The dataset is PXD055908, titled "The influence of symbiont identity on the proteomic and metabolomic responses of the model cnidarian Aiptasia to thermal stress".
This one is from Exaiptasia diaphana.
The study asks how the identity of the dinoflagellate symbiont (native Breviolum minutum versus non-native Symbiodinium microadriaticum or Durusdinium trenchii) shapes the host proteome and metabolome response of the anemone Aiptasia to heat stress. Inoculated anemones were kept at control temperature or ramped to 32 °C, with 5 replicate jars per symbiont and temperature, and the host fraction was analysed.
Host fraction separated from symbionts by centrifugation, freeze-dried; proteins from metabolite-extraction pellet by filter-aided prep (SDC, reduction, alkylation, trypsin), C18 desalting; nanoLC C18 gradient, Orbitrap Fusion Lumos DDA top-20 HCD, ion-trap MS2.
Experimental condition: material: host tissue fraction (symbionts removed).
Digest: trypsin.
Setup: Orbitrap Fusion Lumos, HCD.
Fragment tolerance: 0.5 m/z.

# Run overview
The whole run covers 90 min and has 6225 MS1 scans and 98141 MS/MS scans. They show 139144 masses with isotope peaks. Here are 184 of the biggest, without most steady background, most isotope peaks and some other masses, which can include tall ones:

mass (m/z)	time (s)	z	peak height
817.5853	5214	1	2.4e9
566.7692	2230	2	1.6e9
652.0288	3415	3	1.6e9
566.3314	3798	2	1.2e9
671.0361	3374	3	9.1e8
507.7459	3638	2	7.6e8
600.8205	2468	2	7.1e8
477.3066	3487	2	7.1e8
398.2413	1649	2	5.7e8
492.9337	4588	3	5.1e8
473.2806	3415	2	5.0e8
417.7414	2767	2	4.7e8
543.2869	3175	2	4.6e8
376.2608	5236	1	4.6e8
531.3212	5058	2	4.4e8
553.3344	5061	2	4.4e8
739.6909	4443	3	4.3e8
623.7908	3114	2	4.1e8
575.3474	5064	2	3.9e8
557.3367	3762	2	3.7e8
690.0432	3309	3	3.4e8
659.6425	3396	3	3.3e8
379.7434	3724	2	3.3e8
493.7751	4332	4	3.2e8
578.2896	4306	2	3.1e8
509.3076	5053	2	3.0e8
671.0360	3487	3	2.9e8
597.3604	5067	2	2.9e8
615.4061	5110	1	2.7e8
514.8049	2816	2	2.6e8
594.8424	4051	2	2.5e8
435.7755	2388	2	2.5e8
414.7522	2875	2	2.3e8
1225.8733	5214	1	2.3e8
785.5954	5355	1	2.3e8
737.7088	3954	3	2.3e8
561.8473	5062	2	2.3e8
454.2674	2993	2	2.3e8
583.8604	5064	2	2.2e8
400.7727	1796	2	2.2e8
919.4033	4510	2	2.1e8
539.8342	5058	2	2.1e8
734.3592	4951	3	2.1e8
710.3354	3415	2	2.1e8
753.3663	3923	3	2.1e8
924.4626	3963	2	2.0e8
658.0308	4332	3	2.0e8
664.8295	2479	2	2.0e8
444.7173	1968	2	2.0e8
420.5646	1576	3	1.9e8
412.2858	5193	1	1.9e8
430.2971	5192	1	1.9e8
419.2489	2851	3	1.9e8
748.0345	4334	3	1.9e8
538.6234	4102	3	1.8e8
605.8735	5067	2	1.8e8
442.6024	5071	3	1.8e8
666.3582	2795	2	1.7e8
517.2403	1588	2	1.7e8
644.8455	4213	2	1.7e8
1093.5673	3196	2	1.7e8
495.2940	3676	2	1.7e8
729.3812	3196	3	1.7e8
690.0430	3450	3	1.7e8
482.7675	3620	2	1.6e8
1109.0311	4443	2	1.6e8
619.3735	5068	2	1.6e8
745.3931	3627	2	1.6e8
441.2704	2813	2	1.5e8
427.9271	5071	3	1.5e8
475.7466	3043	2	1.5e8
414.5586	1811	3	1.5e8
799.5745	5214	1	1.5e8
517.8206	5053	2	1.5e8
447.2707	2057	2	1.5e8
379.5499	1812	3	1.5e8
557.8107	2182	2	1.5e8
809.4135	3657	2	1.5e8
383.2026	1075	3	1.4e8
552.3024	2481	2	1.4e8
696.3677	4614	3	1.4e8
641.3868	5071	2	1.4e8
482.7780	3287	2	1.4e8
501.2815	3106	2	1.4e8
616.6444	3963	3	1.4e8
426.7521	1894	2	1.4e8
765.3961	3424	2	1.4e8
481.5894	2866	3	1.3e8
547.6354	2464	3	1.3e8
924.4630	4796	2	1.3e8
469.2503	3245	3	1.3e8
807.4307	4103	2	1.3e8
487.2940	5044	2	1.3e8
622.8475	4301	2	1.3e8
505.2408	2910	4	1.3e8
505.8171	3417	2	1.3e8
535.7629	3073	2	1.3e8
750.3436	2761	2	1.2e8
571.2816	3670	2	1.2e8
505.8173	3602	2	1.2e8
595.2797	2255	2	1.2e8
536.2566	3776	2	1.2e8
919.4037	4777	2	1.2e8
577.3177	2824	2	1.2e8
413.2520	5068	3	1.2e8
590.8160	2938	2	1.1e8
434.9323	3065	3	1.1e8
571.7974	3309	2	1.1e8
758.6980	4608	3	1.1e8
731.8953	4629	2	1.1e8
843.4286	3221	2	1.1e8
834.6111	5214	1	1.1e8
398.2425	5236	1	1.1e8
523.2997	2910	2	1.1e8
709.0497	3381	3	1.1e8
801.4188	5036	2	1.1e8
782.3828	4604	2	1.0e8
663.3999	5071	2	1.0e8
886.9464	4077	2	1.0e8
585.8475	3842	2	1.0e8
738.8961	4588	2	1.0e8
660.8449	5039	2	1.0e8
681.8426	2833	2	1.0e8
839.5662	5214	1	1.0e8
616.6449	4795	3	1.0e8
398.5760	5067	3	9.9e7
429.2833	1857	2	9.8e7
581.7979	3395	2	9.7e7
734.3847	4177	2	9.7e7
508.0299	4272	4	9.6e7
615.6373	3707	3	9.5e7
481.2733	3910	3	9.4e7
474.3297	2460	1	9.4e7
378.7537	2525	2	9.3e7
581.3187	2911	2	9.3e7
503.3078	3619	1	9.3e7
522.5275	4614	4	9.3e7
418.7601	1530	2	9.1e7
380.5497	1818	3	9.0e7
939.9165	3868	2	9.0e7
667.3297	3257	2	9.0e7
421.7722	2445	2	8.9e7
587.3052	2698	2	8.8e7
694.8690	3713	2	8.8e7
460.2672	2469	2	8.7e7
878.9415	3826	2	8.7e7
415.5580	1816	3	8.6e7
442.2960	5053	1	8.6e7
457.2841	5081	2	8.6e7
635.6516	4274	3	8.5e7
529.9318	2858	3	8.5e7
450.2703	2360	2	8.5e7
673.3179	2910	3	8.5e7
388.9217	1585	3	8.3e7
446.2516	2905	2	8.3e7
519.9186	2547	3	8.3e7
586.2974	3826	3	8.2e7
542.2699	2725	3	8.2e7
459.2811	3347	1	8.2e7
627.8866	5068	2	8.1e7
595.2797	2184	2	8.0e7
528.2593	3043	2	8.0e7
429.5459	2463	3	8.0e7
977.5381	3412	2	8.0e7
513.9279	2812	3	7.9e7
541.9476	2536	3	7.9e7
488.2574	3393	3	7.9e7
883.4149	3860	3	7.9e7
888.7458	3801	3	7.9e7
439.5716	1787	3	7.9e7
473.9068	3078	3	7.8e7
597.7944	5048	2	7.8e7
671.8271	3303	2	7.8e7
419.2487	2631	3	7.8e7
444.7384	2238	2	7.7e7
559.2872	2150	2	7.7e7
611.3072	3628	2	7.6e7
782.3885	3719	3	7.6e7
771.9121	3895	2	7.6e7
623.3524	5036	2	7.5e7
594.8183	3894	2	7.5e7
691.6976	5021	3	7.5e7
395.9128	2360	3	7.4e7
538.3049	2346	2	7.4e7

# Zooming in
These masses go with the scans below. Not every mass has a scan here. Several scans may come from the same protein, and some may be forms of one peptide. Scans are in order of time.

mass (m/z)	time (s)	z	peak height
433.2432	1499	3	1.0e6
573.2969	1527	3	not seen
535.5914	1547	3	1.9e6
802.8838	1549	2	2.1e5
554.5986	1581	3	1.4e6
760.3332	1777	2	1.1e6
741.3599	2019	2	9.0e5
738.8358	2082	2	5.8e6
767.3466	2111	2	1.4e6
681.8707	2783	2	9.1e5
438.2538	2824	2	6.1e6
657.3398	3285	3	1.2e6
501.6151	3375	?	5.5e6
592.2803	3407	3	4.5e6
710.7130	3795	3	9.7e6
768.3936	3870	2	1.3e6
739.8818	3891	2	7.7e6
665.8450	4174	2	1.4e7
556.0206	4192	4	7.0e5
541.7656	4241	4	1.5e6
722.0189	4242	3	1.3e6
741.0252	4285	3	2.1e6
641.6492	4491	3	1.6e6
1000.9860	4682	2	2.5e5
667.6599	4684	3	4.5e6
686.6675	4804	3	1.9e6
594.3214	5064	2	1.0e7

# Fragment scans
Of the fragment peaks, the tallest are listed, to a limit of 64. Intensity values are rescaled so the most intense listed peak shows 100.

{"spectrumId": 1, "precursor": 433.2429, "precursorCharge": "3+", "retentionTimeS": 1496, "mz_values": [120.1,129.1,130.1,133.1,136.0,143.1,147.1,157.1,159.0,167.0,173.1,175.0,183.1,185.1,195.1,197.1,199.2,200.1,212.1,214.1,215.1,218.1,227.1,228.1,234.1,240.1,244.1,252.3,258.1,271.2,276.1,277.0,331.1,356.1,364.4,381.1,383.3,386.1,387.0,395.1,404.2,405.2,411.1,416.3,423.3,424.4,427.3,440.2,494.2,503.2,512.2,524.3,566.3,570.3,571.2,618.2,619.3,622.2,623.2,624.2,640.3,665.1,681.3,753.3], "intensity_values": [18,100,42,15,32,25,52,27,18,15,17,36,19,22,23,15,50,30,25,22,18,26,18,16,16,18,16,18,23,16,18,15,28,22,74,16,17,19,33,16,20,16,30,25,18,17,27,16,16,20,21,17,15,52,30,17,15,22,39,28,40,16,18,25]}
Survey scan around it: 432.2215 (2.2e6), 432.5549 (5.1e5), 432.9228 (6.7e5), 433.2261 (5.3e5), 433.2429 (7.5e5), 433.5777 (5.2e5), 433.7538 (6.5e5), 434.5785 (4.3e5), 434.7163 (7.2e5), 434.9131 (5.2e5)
Peptide call: NLKPINDVQEK 0.99
Labelled peaks: y(1)-H2O 129.1; y(1) 147.1; b(4)++ 227.1; y(2)-H2O 258.1; y(2) 276.1; b(3) 356.1; y(3) 404.2; y(7)++ 423.3; y(4) 503.2; b(5) 566.3; y(5) 618.2

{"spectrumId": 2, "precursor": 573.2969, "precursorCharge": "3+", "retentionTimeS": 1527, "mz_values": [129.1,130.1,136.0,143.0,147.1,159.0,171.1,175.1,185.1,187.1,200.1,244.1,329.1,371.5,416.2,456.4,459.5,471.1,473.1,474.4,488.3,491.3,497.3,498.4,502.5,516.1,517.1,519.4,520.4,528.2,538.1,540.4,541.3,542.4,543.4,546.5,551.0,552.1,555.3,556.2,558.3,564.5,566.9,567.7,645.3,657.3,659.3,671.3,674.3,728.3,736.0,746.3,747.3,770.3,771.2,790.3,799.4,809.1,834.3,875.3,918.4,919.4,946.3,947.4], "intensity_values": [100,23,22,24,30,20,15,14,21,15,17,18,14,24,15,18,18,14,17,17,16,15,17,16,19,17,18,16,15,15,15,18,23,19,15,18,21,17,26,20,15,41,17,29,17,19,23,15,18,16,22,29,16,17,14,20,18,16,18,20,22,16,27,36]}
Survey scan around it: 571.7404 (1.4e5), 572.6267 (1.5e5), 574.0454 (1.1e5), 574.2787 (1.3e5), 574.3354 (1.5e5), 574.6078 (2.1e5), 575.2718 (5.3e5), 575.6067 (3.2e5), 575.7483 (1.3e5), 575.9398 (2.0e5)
Peptide call: no reliable match

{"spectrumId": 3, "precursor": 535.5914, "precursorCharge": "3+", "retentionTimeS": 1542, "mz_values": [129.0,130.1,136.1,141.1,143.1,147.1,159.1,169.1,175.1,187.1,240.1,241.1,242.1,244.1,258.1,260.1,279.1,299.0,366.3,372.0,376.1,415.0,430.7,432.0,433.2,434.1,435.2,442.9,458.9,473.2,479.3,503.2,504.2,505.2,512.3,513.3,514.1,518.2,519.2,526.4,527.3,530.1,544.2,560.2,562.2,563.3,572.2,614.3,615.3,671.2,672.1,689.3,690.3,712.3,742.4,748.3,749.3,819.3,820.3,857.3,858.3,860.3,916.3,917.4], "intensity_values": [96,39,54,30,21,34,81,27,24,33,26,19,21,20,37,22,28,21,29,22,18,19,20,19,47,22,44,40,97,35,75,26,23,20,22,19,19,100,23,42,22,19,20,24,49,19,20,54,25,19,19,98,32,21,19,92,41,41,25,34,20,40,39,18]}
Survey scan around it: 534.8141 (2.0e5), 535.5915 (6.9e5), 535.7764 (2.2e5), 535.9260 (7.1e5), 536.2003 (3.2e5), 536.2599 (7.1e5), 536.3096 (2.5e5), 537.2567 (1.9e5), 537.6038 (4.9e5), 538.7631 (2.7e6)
Peptide call: KESASGEPAWEGAGTK 0.99
Labelled peaks: y(1)-H2O 129.0; y(1) 147.1; imm(W) 159.1; b(2)-H2O 240.1; b(2) 258.1; y(4) 376.1; y(5) 433.2; y(9)++ 458.9; b(5) 503.2; y(6)-H2O 544.2; b(6) 560.2; y(6) 562.2; y(6) iso1 563.3; b(7) 689.3; b(7) iso1 690.3; y(7) 748.3; y(7) iso1 749.3; y(8) 819.3; y(8) iso1 820.3; b(9) 857.3; b(9) iso1 858.3; y(9) 916.3; y(9) iso1 917.4

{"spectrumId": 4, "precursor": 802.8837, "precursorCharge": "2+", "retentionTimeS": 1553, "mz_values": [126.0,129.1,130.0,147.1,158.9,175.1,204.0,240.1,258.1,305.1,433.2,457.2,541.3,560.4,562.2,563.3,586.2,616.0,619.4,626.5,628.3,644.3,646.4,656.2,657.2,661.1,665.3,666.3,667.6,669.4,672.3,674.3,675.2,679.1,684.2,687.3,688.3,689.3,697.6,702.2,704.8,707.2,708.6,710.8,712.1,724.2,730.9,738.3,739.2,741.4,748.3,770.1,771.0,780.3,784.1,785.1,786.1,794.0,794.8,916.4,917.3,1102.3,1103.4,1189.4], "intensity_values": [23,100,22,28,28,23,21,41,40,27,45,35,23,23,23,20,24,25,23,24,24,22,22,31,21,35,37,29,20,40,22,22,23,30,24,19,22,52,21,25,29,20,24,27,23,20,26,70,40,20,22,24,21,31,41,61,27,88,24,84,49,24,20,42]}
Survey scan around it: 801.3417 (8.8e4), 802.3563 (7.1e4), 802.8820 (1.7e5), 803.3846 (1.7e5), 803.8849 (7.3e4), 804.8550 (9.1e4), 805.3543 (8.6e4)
Same neutral mass as scan 3, at another charge and at about the same time. Shared peaks include scan 3's b(2), b(6), b(7), y(1), y(5), y(6), y(7) and y(9).
Peptide call: KESASGEPAWEGAGTK 0.99
Labelled peaks: y(1)-H2O 129.1; y(1) 147.1; b(2)-H2O 240.1; b(2) 258.1; y(3) 305.1; y(5) 433.2; b(6) 560.4; y(6) 562.2; b(7)-NH3 672.3; y(14)++ 674.3; b(7) 689.3; y(7) 748.3; precursor-H2O++ 794.0; y(9) 916.4; y(9) iso1 917.3; y(11) 1102.3; y(11) iso1 1103.4; y(12) 1189.4

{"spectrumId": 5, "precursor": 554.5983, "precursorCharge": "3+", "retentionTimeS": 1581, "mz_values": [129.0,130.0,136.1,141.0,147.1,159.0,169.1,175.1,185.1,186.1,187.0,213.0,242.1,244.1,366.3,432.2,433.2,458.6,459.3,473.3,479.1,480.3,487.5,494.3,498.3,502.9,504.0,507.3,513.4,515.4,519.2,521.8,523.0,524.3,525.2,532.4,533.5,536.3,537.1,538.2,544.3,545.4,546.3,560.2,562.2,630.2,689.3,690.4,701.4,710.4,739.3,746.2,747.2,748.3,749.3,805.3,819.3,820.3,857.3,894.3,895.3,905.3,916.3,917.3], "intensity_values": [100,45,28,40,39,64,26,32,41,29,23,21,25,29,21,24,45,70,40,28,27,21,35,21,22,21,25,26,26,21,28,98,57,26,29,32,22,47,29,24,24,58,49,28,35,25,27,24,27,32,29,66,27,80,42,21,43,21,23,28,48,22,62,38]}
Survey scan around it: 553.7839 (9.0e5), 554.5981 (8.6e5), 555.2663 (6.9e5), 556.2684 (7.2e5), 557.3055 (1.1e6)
Compared with scan 4, this peptide measures about 57.02 Da heavier. The peaks in common include scan 4's y(1), y(5), y(6), y(7) and y(9). Moved by the same mass: scan 4's b(7) to 746.2.
Peptide call: [Carbamidomethyl]-KESASGEPAWEGAGTK 0.65 / KE[Carbamidomethyl]SASGEPAWEGAGTK 0.15 / K[Carbamidomethyl]ESASGEPAWEGAGTK 0.10 / none of these 0.10
The site of the modification is ambiguous.
Labelled peaks for the leading candidate: y(1)-H2O 129.0; y(1) 147.1; imm(W) 159.0; y(5) 433.2; y(9)++ 458.6; b(4) 473.3; y(10)++ 523.0; b(5) 560.2; y(6) 562.2; y(15)++ 739.3; b(7) 746.2; b(7) iso1 747.2; y(7) 748.3; y(7) iso1 749.3; y(8) 819.3; y(8) iso1 820.3; y(9) 916.3; y(9) iso1 917.3

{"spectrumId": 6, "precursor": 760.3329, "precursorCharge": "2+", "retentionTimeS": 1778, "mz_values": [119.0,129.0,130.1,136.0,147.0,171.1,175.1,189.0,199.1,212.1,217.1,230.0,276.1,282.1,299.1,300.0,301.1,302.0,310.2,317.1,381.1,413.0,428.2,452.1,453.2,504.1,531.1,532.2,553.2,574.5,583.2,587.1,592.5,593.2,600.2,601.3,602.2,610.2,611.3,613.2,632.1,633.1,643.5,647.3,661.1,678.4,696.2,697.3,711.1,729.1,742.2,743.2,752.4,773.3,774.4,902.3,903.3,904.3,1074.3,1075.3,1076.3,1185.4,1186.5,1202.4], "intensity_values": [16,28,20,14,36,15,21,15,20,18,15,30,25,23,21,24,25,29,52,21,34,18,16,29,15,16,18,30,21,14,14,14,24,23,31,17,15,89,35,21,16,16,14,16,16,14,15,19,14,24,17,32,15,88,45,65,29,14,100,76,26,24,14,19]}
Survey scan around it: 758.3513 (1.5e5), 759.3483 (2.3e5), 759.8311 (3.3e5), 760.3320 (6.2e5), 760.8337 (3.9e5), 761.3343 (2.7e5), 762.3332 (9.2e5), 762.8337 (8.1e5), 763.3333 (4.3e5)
Peptide call: ESTQD[Carbamidomethyl]EYGTAAYK 0.75 / none of these 0.25
Labelled peaks: y(1)-H2O 129.0; imm(Y) 136.0; y(1) 147.0; a(2) 189.0; b(2) 217.1; b(3)-H2O 300.0; y(2) 310.2; y(3) 381.1; b(4)-H2O 428.2; y(4) 452.1; y(5) 553.2; b(5)-H2O 600.2; y(6) 610.2; y(6) iso1 611.3; y(7) 773.3; y(7) iso1 774.4; y(8) 902.3; y(8) iso1 903.3; y(9) 1074.3; y(9) iso1 1075.3; y(10)-NH3 1185.4; y(10)-NH3 iso1 1186.5; y(10) 1202.4

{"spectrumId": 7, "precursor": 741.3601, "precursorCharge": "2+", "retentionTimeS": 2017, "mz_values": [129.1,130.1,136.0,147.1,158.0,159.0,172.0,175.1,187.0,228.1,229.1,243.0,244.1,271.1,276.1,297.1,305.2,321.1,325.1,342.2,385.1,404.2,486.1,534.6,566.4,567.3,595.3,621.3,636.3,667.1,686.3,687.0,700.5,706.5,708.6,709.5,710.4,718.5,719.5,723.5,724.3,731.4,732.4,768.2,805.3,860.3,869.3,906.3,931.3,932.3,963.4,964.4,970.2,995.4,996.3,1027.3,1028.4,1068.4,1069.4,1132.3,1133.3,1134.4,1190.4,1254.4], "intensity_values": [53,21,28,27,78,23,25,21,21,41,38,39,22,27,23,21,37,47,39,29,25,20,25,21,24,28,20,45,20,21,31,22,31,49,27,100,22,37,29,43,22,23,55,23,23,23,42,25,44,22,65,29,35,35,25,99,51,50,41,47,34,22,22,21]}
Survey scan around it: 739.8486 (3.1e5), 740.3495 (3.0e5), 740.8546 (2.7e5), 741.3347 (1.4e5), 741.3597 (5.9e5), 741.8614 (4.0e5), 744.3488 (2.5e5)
Peptide call: LNGGLGTTM[Oxidation]GC[Carbamidomethyl]VGTK 0.99
Labelled peaks: y(1)-H2O 129.1; y(1) 147.1; b(2) 228.1; y(3) 305.2; b(4)-NH3 325.1; b(4) 342.2; y(4) 404.2; b(7)-H2O 595.3; y(6) 621.3; precursor-H2O++ 732.4; y(7) 768.2; y(8) 869.3; y(9) 970.2; y(10) 1027.3; y(10) iso1 1028.4; y(13) 1254.4

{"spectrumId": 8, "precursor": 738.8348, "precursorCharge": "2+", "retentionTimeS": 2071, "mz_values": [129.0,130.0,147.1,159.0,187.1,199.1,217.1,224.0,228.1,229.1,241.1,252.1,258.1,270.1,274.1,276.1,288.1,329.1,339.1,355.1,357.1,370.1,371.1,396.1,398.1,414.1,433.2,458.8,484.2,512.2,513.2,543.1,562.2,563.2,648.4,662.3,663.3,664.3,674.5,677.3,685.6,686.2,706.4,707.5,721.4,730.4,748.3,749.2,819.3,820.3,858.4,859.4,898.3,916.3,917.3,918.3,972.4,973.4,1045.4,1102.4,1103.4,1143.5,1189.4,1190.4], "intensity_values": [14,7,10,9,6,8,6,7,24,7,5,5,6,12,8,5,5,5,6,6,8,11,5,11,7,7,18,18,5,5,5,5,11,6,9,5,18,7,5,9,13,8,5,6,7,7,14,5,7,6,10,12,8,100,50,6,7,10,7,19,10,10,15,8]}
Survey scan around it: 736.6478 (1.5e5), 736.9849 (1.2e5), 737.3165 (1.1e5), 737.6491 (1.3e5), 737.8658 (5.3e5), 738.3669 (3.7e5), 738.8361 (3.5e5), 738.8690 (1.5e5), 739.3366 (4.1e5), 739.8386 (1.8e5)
Compared with scan 3, the neutral mass is about 128.10 Da lighter. The peaks in common include that scan's y(1), y(5), y(6), y(7), y(8), y(9) and y(9)++.
Peptide call: ESASGEPAWEGAGTK 0.99
Labelled peaks: y(1)-H2O 129.0; y(1) 147.1; imm(W) 159.0; b(2)-H2O 199.1; b(2) 217.1; b(3)-H2O 270.1; b(4)-H2O 357.1; b(5)-H2O 414.1; y(5) 433.2; y(9)++ 458.8; b(6)-H2O 543.1; y(6) 562.2; y(14)++ 674.5; y(7) 748.3; y(7) iso1 749.2; y(8) 819.3; y(9)-H2O 898.3; y(9) 916.3; y(9) iso1 917.3; y(10) 1045.4; y(11) 1102.4; y(11) iso1 1103.4; y(12) 1189.4; y(12) iso1 1190.4

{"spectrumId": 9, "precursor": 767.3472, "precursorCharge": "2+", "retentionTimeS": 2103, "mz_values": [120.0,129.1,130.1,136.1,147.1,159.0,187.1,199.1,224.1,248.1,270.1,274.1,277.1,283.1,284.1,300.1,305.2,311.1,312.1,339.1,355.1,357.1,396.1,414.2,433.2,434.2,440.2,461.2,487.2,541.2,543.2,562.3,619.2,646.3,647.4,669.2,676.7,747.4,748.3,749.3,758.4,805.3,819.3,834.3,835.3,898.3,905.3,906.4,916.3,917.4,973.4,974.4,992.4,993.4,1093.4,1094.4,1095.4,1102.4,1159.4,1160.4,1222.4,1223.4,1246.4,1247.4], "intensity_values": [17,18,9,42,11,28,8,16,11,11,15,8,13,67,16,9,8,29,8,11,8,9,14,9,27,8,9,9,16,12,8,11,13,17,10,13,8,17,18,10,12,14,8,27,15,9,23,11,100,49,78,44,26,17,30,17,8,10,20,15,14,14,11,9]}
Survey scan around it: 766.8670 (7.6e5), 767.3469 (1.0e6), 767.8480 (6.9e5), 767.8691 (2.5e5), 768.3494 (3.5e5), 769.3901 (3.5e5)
Compared with scan 8, this peptide measures about 57.02 Da heavier. Shared peaks include scan 8's y(1) and y(5). Moved by the same mass, divided by the ion's charge: that scan's y(6) to 619.2, y(7) to 805.3, y(9) to 973.4, y(9)++ to 487.2, y(10) to 1102.4.
Peptide call: ESASGEPAWE[Carbamidomethyl]GAGTK 0.60 / ESASGE[Carbamidomethyl]PAWEGAGTK 0.10 / none of these 0.30
The site of the modification is ambiguous.
Labelled peaks for the leading candidate: y(1)-H2O 129.1; y(1) 147.1; imm(W) 159.0; b(2)-H2O 199.1; y(2) 248.1; b(3)-H2O 270.1; y(3) 305.2; b(4)-H2O 357.1; b(5)-H2O 414.2; y(5) 433.2; y(5) iso1 434.2; y(9)++ 487.2; b(6)-H2O 543.2; y(6) 619.2; precursor-H2O++ 758.4; y(7) 805.3; y(9) 973.4; y(9) iso1 974.4; y(10) 1102.4; y(11) 1159.4; y(11) iso1 1160.4; y(12) 1246.4; y(12) iso1 1247.4

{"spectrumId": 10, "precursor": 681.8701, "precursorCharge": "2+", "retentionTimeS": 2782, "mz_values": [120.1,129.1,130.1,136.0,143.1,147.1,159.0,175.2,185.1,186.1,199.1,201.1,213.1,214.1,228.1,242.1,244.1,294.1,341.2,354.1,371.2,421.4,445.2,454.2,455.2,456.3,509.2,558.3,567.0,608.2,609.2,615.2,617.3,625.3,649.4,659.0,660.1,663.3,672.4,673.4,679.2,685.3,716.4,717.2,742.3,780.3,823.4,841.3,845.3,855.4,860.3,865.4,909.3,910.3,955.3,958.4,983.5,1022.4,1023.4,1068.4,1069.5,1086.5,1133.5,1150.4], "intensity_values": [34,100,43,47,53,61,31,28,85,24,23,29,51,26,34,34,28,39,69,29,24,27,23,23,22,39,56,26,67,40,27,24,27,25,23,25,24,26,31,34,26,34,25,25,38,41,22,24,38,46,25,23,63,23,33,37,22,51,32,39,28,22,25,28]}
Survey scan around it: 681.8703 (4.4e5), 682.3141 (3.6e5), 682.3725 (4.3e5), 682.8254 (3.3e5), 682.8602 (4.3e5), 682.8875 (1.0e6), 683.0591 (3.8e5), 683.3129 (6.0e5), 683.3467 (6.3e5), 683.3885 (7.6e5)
Peptide call: IVQLETAVGSAM[Oxidation]K 0.99
Labelled peaks: y(1)-H2O 129.1; y(1) 147.1; a(2) 185.1; b(2) 213.1; y(2) 294.1; b(3) 341.2; b(4) 454.2; y(5) 509.2; y(6) 608.2; y(12)++ 625.3; y(7) 679.2; y(8) 780.3; y(9) 909.3; y(9) iso1 910.3; y(10) 1022.4; y(10) iso1 1023.4; y(11)-NH3 1133.5; y(11) 1150.4

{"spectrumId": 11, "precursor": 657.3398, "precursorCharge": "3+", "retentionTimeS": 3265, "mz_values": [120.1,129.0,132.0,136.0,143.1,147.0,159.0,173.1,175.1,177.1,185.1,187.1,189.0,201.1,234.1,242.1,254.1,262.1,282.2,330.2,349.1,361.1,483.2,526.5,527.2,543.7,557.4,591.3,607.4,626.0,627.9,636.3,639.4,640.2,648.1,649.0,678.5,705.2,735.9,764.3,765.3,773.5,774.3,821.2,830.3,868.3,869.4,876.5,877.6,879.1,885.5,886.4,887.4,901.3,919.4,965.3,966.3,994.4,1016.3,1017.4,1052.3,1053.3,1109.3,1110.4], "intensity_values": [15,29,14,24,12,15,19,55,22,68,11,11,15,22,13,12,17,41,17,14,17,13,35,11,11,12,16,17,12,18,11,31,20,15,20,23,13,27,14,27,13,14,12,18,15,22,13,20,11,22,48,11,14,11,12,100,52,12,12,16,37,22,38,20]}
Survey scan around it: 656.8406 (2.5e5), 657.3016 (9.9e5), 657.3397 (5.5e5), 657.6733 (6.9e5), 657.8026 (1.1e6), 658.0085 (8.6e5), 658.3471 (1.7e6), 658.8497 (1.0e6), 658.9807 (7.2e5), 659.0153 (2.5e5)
Peptide call: TVELD[Carbamidomethyl]TFLDDKPVQHR 0.45 / TVE[Carbamidomethyl]LDTFLDDKPVQHR 0.15 / none of these 0.40
The site of the modification is ambiguous.
Labelled peaks for the leading candidate: imm(F) 120.1; a(2) 173.1; y(1) 175.1; b(2) 201.1; b(3) 330.2; y(10)++ 627.9; y(5) 636.3; y(11)++ 678.5; y(6) 764.3; y(6) iso1 765.3; b(14)++ 830.3; y(14)++ 885.5; y(8) 994.4

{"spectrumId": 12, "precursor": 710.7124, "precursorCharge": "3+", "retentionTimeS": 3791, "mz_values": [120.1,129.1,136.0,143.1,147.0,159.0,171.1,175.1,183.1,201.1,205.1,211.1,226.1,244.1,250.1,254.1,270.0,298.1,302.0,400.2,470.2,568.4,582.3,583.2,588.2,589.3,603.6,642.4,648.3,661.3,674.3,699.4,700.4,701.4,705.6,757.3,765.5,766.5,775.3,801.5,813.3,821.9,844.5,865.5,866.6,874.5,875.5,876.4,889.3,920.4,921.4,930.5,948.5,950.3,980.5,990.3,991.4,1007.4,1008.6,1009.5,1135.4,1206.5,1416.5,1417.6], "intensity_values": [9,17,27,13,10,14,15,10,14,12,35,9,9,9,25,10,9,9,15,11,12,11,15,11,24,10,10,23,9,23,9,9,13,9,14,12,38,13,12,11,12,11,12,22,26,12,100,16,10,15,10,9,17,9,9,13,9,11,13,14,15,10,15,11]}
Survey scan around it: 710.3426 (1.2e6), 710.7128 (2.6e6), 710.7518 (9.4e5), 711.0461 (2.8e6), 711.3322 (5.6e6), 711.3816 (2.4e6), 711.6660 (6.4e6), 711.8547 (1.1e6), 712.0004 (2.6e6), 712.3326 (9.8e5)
Peptide call: IGTESLLPLANTYDKNPQR 0.99
Labelled peaks: imm(Y) 136.0; a(2) 143.1; b(2) 171.1; y(1) 175.1; a(3) 244.1; b(3)-H2O 254.1; y(3) 400.2; b(5)-H2O 470.2; y(9)++ 568.4; y(5) 642.4; y(6) 757.3; y(13)++ 765.5; y(14)++ 821.9; y(15)++ 865.5; y(7) 920.4; y(7) iso1 921.4; y(17)++ 980.5; y(9) 1135.4; y(10) 1206.5

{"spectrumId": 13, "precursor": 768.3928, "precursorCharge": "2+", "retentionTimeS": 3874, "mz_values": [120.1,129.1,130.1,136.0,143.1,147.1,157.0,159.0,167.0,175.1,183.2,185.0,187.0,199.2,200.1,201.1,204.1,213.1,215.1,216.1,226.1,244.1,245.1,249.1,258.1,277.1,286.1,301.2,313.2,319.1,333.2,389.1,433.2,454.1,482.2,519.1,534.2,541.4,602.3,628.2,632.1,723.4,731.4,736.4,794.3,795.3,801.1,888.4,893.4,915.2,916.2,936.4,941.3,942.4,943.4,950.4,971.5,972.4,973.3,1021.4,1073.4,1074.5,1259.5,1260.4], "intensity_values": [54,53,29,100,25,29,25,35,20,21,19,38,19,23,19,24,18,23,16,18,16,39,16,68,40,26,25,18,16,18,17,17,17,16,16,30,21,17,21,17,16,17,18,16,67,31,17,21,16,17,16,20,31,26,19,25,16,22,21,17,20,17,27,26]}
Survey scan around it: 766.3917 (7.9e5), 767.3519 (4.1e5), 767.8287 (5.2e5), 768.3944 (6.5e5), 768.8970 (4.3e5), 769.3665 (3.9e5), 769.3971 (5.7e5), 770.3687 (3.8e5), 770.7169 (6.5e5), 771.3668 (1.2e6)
Peptide call: YLGETGPSVIWE[Carbamidomethyl]K 0.75 / none of these 0.25
Labelled peaks: y(1)-H2O 129.1; y(1) 147.1; imm(W) 159.0; a(2) 249.1; b(2) 277.1; y(2) 333.2; y(3) 519.1; y(4) 632.1; y(5) 731.4; y(7) 915.2; y(8) 972.4; y(9) 1073.4; y(9) iso1 1074.5; y(11) 1259.5; y(11) iso1 1260.4

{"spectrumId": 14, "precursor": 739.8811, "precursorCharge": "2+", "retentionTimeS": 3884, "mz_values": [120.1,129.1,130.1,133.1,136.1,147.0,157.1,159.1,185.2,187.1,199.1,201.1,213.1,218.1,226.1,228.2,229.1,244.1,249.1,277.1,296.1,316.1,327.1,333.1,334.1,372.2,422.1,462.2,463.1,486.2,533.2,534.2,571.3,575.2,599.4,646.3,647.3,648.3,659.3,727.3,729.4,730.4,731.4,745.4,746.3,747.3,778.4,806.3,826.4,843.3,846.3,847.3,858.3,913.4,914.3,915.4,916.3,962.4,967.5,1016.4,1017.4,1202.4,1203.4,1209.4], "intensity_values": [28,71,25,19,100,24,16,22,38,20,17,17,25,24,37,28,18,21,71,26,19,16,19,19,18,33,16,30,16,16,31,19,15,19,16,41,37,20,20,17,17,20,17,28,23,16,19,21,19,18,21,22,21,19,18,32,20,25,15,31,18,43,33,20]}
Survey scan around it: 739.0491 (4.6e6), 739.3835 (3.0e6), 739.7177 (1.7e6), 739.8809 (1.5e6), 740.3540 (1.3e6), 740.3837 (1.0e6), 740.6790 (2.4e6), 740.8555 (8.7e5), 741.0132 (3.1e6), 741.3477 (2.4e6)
Peptide call: YLGETGPSVIWEK 0.99
Labelled peaks: y(1)-H2O 129.1; y(1) 147.0; imm(W) 159.1; a(2) 249.1; b(2) 277.1; b(3)-H2O 316.1; y(6)-H2O++ 372.2; y(3) 462.2; b(4) 463.1; y(4) 575.2; y(7) 858.3; y(8) 915.4; y(8) iso1 916.3; y(9) 1016.4; y(11) 1202.4

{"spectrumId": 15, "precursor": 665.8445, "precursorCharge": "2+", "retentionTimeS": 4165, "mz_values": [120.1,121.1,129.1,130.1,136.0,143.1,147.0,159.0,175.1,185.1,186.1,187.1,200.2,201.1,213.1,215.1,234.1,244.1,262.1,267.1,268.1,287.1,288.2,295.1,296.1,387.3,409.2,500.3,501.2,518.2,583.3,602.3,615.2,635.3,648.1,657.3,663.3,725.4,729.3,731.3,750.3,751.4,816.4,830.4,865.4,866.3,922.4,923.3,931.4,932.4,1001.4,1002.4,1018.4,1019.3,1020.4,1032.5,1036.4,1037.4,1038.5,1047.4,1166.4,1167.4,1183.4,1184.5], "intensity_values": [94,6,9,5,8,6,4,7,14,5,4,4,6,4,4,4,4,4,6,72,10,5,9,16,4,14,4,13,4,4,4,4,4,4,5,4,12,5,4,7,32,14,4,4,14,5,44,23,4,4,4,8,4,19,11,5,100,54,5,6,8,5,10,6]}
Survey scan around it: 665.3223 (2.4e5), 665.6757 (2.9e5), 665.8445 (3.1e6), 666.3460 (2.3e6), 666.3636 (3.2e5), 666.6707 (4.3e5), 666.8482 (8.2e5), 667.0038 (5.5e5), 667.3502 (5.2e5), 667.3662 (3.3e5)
Peptide call: FFNGDSYIVLR 0.99
Labelled peaks: imm(Y) 136.0; y(1) 175.1; a(2) 267.1; y(2) 288.2; b(2) 295.1; y(3) 387.3; b(3) 409.2; y(4) 500.3; y(4) iso1 501.2; y(5) 663.3; y(6) 750.3; y(6) iso1 751.4; y(7) 865.4; y(7) iso1 866.3; y(8) 922.4; y(8) iso1 923.3; y(9)-H2O 1018.4; y(9)-NH3 1019.3; y(9)-NH3 iso1 1020.4; y(9) 1036.4; y(9) iso1 1037.4; y(10)-NH3 1166.4; y(10)-NH3 iso1 1167.4; y(10) 1183.4; y(10) iso1 1184.5

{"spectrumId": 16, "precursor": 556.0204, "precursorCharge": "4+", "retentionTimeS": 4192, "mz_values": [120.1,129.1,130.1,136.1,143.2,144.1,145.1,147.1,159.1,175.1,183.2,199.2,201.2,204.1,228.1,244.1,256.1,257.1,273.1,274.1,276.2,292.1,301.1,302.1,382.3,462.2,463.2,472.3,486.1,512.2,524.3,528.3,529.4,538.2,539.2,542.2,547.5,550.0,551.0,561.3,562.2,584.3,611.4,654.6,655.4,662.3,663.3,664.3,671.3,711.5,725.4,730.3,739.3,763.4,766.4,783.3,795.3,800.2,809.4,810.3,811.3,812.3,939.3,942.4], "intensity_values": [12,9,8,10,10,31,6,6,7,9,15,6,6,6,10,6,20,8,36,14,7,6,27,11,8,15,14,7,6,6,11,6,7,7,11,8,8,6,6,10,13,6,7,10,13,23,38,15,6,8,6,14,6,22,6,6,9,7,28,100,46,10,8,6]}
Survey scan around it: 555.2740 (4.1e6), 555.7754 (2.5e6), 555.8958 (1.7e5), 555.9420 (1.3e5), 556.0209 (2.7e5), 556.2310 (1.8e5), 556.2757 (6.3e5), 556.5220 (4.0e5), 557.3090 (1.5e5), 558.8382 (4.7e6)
Peptide call: KDPNSEELSYDVH[Carbamidomethyl]FWIGK 0.35 / none of these 0.65
Labelled peaks: imm(F) 120.1; y(1)-H2O 129.1; imm(Y) 136.1; y(1) 147.1; y(2) 204.1; b(4)++ 228.1; b(2) 244.1; y(7)++ 472.3; b(5)-H2O 524.3; b(5) 542.2; y(9)++ 611.4; b(6) 671.3; y(11)++ 711.5; b(7)-NH3 783.3; b(7) 800.2

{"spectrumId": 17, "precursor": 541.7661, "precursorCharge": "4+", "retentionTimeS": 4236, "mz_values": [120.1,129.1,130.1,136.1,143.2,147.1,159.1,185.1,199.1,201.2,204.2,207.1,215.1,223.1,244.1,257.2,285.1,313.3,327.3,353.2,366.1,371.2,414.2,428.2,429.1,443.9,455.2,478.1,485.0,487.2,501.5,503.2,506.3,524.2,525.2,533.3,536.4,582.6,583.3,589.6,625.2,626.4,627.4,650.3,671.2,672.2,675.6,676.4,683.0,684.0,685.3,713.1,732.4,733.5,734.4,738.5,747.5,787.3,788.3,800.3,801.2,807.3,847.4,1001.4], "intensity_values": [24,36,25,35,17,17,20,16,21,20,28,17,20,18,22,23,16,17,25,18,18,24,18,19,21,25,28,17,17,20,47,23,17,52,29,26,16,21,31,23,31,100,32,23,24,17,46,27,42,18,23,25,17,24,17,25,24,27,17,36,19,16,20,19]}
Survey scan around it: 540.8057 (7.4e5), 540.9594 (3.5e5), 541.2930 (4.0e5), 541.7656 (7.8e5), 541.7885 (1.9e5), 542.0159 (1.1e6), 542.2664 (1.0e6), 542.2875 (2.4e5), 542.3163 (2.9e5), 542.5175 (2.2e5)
Peptide call: KDPNSEELSYDVHFWIGK 0.99
Labelled peaks: imm(F) 120.1; y(1)-H2O 129.1; imm(Y) 136.1; y(1) 147.1; imm(W) 159.1; y(2) 204.2; b(2) 244.1; y(7)++ 443.9; b(4) 455.2; y(8)++ 501.5; y(4) 503.2; b(5)-H2O 524.2; y(9)++ or b(10)++ 582.6; y(10)++ 626.4; y(5) 650.3; b(6) 671.2; y(11)++ 683.0; y(12)++ 747.5; y(6) 787.3; y(6) iso1 788.3; b(7) 800.3; b(7) iso1 801.2; y(8) 1001.4

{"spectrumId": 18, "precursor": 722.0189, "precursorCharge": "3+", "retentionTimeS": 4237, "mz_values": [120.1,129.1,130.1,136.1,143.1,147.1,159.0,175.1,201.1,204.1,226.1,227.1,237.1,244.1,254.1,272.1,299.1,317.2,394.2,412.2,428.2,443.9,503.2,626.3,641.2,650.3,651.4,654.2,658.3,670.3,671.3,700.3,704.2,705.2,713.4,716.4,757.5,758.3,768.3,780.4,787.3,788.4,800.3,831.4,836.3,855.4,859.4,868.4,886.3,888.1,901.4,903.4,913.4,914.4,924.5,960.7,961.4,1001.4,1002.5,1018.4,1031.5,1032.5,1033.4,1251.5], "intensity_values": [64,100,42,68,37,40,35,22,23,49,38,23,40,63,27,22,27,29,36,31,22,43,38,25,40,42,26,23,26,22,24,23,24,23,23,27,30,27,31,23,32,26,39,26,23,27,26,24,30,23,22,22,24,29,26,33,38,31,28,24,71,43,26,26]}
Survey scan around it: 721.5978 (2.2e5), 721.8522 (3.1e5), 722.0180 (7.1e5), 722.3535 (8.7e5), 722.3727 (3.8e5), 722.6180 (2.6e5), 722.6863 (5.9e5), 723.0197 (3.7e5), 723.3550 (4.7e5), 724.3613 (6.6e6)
The same neutral mass as scan 17, at another charge and at about the same time. Shared peaks include that scan's y(1), y(2), y(4), y(5), y(6), y(7)++, y(8) and y(10)++.
Peptide call: KDPNSEELSYDVHFWIGK 0.99
Labelled peaks: imm(F) 120.1; y(1)-H2O 129.1; imm(Y) 136.1; y(1) 147.1; imm(W) 159.0; y(2) 204.1; b(2)-H2O 226.1; b(2) 244.1; b(5)++ 272.1; y(3)-H2O 299.1; y(3) 317.2; y(6)++ 394.2; y(7)++ 443.9; y(4) 503.2; y(10)++ 626.3; y(16)+++ 641.2; y(5) 650.3; b(6)-NH3 654.2; b(6) 671.3; y(6) 787.3; b(7) 800.3; b(14)++ 831.4; y(14)++ 855.4; y(7)-H2O 868.4; y(7) 886.3; y(15)-H2O++ 903.4; b(8) 913.4; b(15)++ 924.5; y(16)++ 961.4; y(8) 1001.4; y(17)++ 1018.4; y(10) 1251.5

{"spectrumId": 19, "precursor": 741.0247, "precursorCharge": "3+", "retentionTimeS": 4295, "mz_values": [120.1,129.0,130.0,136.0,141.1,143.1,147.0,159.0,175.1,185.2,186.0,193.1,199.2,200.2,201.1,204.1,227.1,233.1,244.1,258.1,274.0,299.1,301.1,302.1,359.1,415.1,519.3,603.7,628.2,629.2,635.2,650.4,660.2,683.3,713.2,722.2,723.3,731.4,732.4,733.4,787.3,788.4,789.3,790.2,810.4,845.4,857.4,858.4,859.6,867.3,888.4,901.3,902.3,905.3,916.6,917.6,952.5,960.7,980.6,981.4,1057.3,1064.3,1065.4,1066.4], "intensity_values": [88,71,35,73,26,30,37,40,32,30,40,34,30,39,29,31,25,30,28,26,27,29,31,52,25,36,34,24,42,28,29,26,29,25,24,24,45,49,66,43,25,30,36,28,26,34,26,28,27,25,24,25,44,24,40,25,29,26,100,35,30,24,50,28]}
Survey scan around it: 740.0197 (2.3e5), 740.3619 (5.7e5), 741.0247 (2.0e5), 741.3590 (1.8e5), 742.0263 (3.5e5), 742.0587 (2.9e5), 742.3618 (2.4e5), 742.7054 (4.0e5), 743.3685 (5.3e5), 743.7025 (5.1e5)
Peptide call: unidentified

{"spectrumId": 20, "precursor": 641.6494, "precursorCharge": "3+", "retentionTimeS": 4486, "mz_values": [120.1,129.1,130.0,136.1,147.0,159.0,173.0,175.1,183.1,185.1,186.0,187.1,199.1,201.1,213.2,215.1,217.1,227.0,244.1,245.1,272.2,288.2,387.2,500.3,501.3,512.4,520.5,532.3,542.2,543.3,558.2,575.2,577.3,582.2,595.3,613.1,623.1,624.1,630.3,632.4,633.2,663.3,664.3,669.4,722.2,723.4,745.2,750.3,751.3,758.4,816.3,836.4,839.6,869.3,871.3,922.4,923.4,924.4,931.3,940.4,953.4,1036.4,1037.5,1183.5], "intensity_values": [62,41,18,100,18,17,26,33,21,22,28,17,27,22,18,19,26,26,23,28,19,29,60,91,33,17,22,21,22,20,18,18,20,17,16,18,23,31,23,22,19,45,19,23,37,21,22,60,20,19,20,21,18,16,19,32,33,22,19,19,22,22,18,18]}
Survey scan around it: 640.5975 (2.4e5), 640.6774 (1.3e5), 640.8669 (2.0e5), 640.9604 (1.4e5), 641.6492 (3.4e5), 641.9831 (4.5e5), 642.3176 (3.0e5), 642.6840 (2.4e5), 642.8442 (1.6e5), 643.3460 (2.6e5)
Compared with scan 15, this peptide measures about 592.25 Da heavier. Recurring here: scan 15's y(2), y(3), y(4), y(5), y(6), y(8), y(9) and y(10).
Peptide call: EDYGKFFNGDSYIVLR 0.99
Labelled peaks: imm(F) 120.1; imm(Y) 136.1; y(1) 175.1; a(2) 217.1; b(2)-H2O 227.0; b(2) 245.1; y(2) 288.2; y(3) 387.2; y(4) 500.3; b(5)-H2O 575.2; y(5) 663.3; y(5) iso1 664.3; b(6)-H2O 722.2; b(6)-H2O iso1 723.4; y(6) 750.3; y(6) iso1 751.3; y(13)++ 758.4; b(7)-H2O 869.3; y(8) 922.4; y(9) 1036.4; y(9) iso1 1037.5; y(10) 1183.5

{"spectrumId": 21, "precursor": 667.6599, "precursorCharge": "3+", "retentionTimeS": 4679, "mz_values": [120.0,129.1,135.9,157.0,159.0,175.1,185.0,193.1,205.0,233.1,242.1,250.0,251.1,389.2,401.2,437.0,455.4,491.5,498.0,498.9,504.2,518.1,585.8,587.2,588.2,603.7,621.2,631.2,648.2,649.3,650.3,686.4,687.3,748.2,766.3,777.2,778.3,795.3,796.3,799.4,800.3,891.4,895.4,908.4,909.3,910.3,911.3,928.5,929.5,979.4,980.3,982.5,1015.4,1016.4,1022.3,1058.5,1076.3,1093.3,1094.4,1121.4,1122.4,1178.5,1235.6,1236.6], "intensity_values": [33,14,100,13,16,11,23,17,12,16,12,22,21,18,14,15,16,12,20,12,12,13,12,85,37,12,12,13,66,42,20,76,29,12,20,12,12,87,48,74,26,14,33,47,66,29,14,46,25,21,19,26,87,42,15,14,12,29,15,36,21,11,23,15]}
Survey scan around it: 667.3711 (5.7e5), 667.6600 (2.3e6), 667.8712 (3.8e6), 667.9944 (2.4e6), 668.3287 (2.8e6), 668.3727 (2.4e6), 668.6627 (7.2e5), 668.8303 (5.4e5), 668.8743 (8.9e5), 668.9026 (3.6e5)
Peptide call: YDWKDSNLALFGSDLEK 0.99
Labelled peaks: imm(F) 120.0; imm(Y) 135.9; imm(W) 159.0; y(3) 389.2; y(4) 504.2; b(10)++ or y(11)++ 603.7; y(6) 648.2; b(6)-H2O or y(7)-H2O 777.2; b(6)-NH3 or y(7)-NH3 778.3; y(7) or b(6) 795.3; y(8)-NH3 or b(7)-H2O 891.4; y(8) 908.4; b(7) 909.3; b(7) iso1 910.3; y(9) 979.4; b(8) 1022.3; b(9) 1093.3; b(9) iso1 1094.4

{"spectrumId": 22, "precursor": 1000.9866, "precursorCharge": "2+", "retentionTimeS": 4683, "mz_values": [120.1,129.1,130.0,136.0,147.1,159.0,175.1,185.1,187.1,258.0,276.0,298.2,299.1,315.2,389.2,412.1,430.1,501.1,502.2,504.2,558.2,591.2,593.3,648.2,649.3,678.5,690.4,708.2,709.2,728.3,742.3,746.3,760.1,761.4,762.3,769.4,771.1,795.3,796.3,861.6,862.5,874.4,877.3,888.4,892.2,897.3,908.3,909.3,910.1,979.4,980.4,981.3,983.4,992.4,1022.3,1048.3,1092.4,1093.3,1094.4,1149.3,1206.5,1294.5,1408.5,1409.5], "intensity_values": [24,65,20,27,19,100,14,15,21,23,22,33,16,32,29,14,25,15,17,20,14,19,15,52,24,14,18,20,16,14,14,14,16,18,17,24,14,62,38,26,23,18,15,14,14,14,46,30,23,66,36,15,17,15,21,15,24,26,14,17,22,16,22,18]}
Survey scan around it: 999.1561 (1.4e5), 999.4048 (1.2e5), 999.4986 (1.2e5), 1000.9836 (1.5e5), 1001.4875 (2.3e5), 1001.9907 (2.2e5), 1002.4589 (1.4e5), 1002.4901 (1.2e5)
Same neutral mass as scan 21, at another charge and at about the same time. Shared peaks include that scan's b(8), b(9), y(3), y(4), y(6), y(8) and y(9).
Peptide call: YDWKDSNLALFGSDLEK 0.99
Labelled peaks: imm(F) 120.1; y(1)-H2O 129.1; y(1) 147.1; imm(W) 159.0; y(2)-H2O 258.0; y(2) 276.0; y(3) 389.2; y(4) 504.2; y(5) 591.2; b(4) 593.3; y(6) 648.2; y(6) iso1 649.3; b(5)-H2O 690.4; b(5) 708.2; y(7) or b(6) 795.3; b(7)-NH3 892.2; y(8) 908.3; y(9) 979.4; y(9) iso1 980.4; b(8) 1022.3; y(10) 1092.4; b(9) 1093.3; b(9) iso1 1094.4; y(11) or b(10) 1206.5; y(13) 1408.5; y(13) iso1 1409.5

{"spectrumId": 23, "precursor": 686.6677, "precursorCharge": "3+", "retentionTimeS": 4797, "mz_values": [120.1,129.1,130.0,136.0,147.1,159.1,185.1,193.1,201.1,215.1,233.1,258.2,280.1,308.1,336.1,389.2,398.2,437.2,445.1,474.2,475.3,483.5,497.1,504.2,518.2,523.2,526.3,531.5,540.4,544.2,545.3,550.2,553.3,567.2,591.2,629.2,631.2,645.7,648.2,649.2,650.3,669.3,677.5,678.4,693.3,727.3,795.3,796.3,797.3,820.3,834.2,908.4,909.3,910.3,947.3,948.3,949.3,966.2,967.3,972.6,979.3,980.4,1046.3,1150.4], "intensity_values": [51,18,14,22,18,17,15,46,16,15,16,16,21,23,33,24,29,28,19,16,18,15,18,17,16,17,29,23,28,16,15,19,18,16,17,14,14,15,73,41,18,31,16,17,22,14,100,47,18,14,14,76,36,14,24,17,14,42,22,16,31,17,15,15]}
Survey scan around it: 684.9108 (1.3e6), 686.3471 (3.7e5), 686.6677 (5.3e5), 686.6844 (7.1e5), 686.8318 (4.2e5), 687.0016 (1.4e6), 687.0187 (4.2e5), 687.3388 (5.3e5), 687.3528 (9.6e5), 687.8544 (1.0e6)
Relative to scan 22, this peptide measures about 57.02 Da heavier. Shared peaks include scan 22's y(1), y(3), y(4), y(5), y(6), y(8) and y(9). Moved by the same mass: that scan's b(9) to 1150.4.
Peptide call: [Carbamidomethyl]-YDWKDSNLALFGSDLEK 0.50 / YD[Carbamidomethyl]WKDSNLALFGSDLEK 0.20 / none of these 0.30
The site of the modification is ambiguous.
Labelled peaks for the leading candidate: imm(F) 120.1; y(1)-H2O 129.1; imm(Y) 136.0; y(1) 147.1; imm(W) 159.1; a(1) 193.1; a(2) 308.1; b(2) 336.1; y(3) 389.2; y(7)++ 398.2; y(4) 504.2; b(8)++ 540.4; y(5) 591.2; y(6)-NH3 631.2; y(6) 648.2; y(7) 795.3; y(7) iso1 796.3; b(6)-H2O 834.2; y(8) 908.4; y(8) iso1 909.3; b(7) 966.2; b(7) iso1 967.3; y(9) 979.3; y(9) iso1 980.4; b(9) 1150.4

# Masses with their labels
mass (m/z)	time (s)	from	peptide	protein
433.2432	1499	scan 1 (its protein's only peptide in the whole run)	NLKPINDVQEK	Tetraspanin (A0A913Y1W2) (rests on one peptide)
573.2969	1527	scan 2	unknown	-
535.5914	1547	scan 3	KESASGEPAWEGAGTK	Gelsolin-like domain-containing protein (A0A913XQD5)
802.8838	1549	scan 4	KESASGEPAWEGAGTK	Gelsolin-like domain-containing protein (A0A913XQD5)
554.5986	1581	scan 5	[Carbamidomethyl]-KESASGEPAWEGAGTK (site uncertain)	Gelsolin-like domain-containing protein (A0A913XQD5)
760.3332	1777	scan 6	ESTQD[Carbamidomethyl]EYGTAAYK (uncertain)	Gelsolin-like domain-containing protein (A0A913XQD5), if the peptide is right
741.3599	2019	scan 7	LNGGLGTTM[Oxidation]GC[Carbamidomethyl]VGTK	UTP--glucose-1-phosphate uridylyltransferase (A0A913Y5X3)
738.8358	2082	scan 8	ESASGEPAWEGAGTK	Gelsolin-like domain-containing protein (A0A913XQD5)
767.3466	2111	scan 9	ESASGEPAWE[Carbamidomethyl]GAGTK (uncertain)	Gelsolin-like domain-containing protein (A0A913XQD5), if the peptide is right
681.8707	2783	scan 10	IVQLETAVGSAM[Oxidation]K	UTP--glucose-1-phosphate uridylyltransferase (A0A913Y5X3)
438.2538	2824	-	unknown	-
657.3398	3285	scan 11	TVELD[Carbamidomethyl]TFLDDKPVQHR (only a guess)	Gelsolin-like domain-containing protein (A0A913XQD5), if the peptide is right
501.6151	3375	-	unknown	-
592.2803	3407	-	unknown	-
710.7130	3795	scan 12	IGTESLLPLANTYDKNPQR	UTP--glucose-1-phosphate uridylyltransferase (A0A913Y5X3)
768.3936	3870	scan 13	YLGETGPSVIWE[Carbamidomethyl]K (uncertain)	UTP--glucose-1-phosphate uridylyltransferase (A0A913Y5X3), if the peptide is right
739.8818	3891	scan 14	YLGETGPSVIWEK	UTP--glucose-1-phosphate uridylyltransferase (A0A913Y5X3)
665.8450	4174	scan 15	FFNGDSYIVLR	Gelsolin-like domain-containing protein (A0A913XQD5)
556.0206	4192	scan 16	KDPNSEELSYDVH[Carbamidomethyl]FWIGK (only a guess)	Gelsolin-like domain-containing protein (A0A913XQD5), if the peptide is right
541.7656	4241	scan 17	KDPNSEELSYDVHFWIGK	Gelsolin-like domain-containing protein (A0A913XQD5)
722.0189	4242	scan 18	KDPNSEELSYDVHFWIGK	Gelsolin-like domain-containing protein (A0A913XQD5)
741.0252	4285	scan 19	unknown	-
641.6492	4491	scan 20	EDYGKFFNGDSYIVLR	Gelsolin-like domain-containing protein (A0A913XQD5)
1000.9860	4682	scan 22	YDWKDSNLALFGSDLEK	Gelsolin-like domain-containing protein (A0A913XQD5)
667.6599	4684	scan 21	YDWKDSNLALFGSDLEK	Gelsolin-like domain-containing protein (A0A913XQD5)
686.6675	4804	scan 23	[Carbamidomethyl]-YDWKDSNLALFGSDLEK (uncertain)	Gelsolin-like domain-containing protein (A0A913XQD5), if the peptide is right
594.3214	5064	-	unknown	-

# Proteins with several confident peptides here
- Scans 3, 4, 5, 8, 15, 17, 18, 20, 21 and 22: 6 peptides of Gelsolin-like domain-containing protein (A0A913XQD5). These scans cover residues 33-49, 53-68, 87-102 and 106-123 of its 392 residues. Scans 6, 9, 11, 16 and 23 may belong here too.
- Scans 7, 10, 12 and 14: 4 peptides of UTP--glucose-1-phosphate uridylyltransferase (A0A913Y5X3). These scans cover residues 53-65, 100-114, 183-201 and 348-360 of its 491 residues. Scan 13 may belong here too.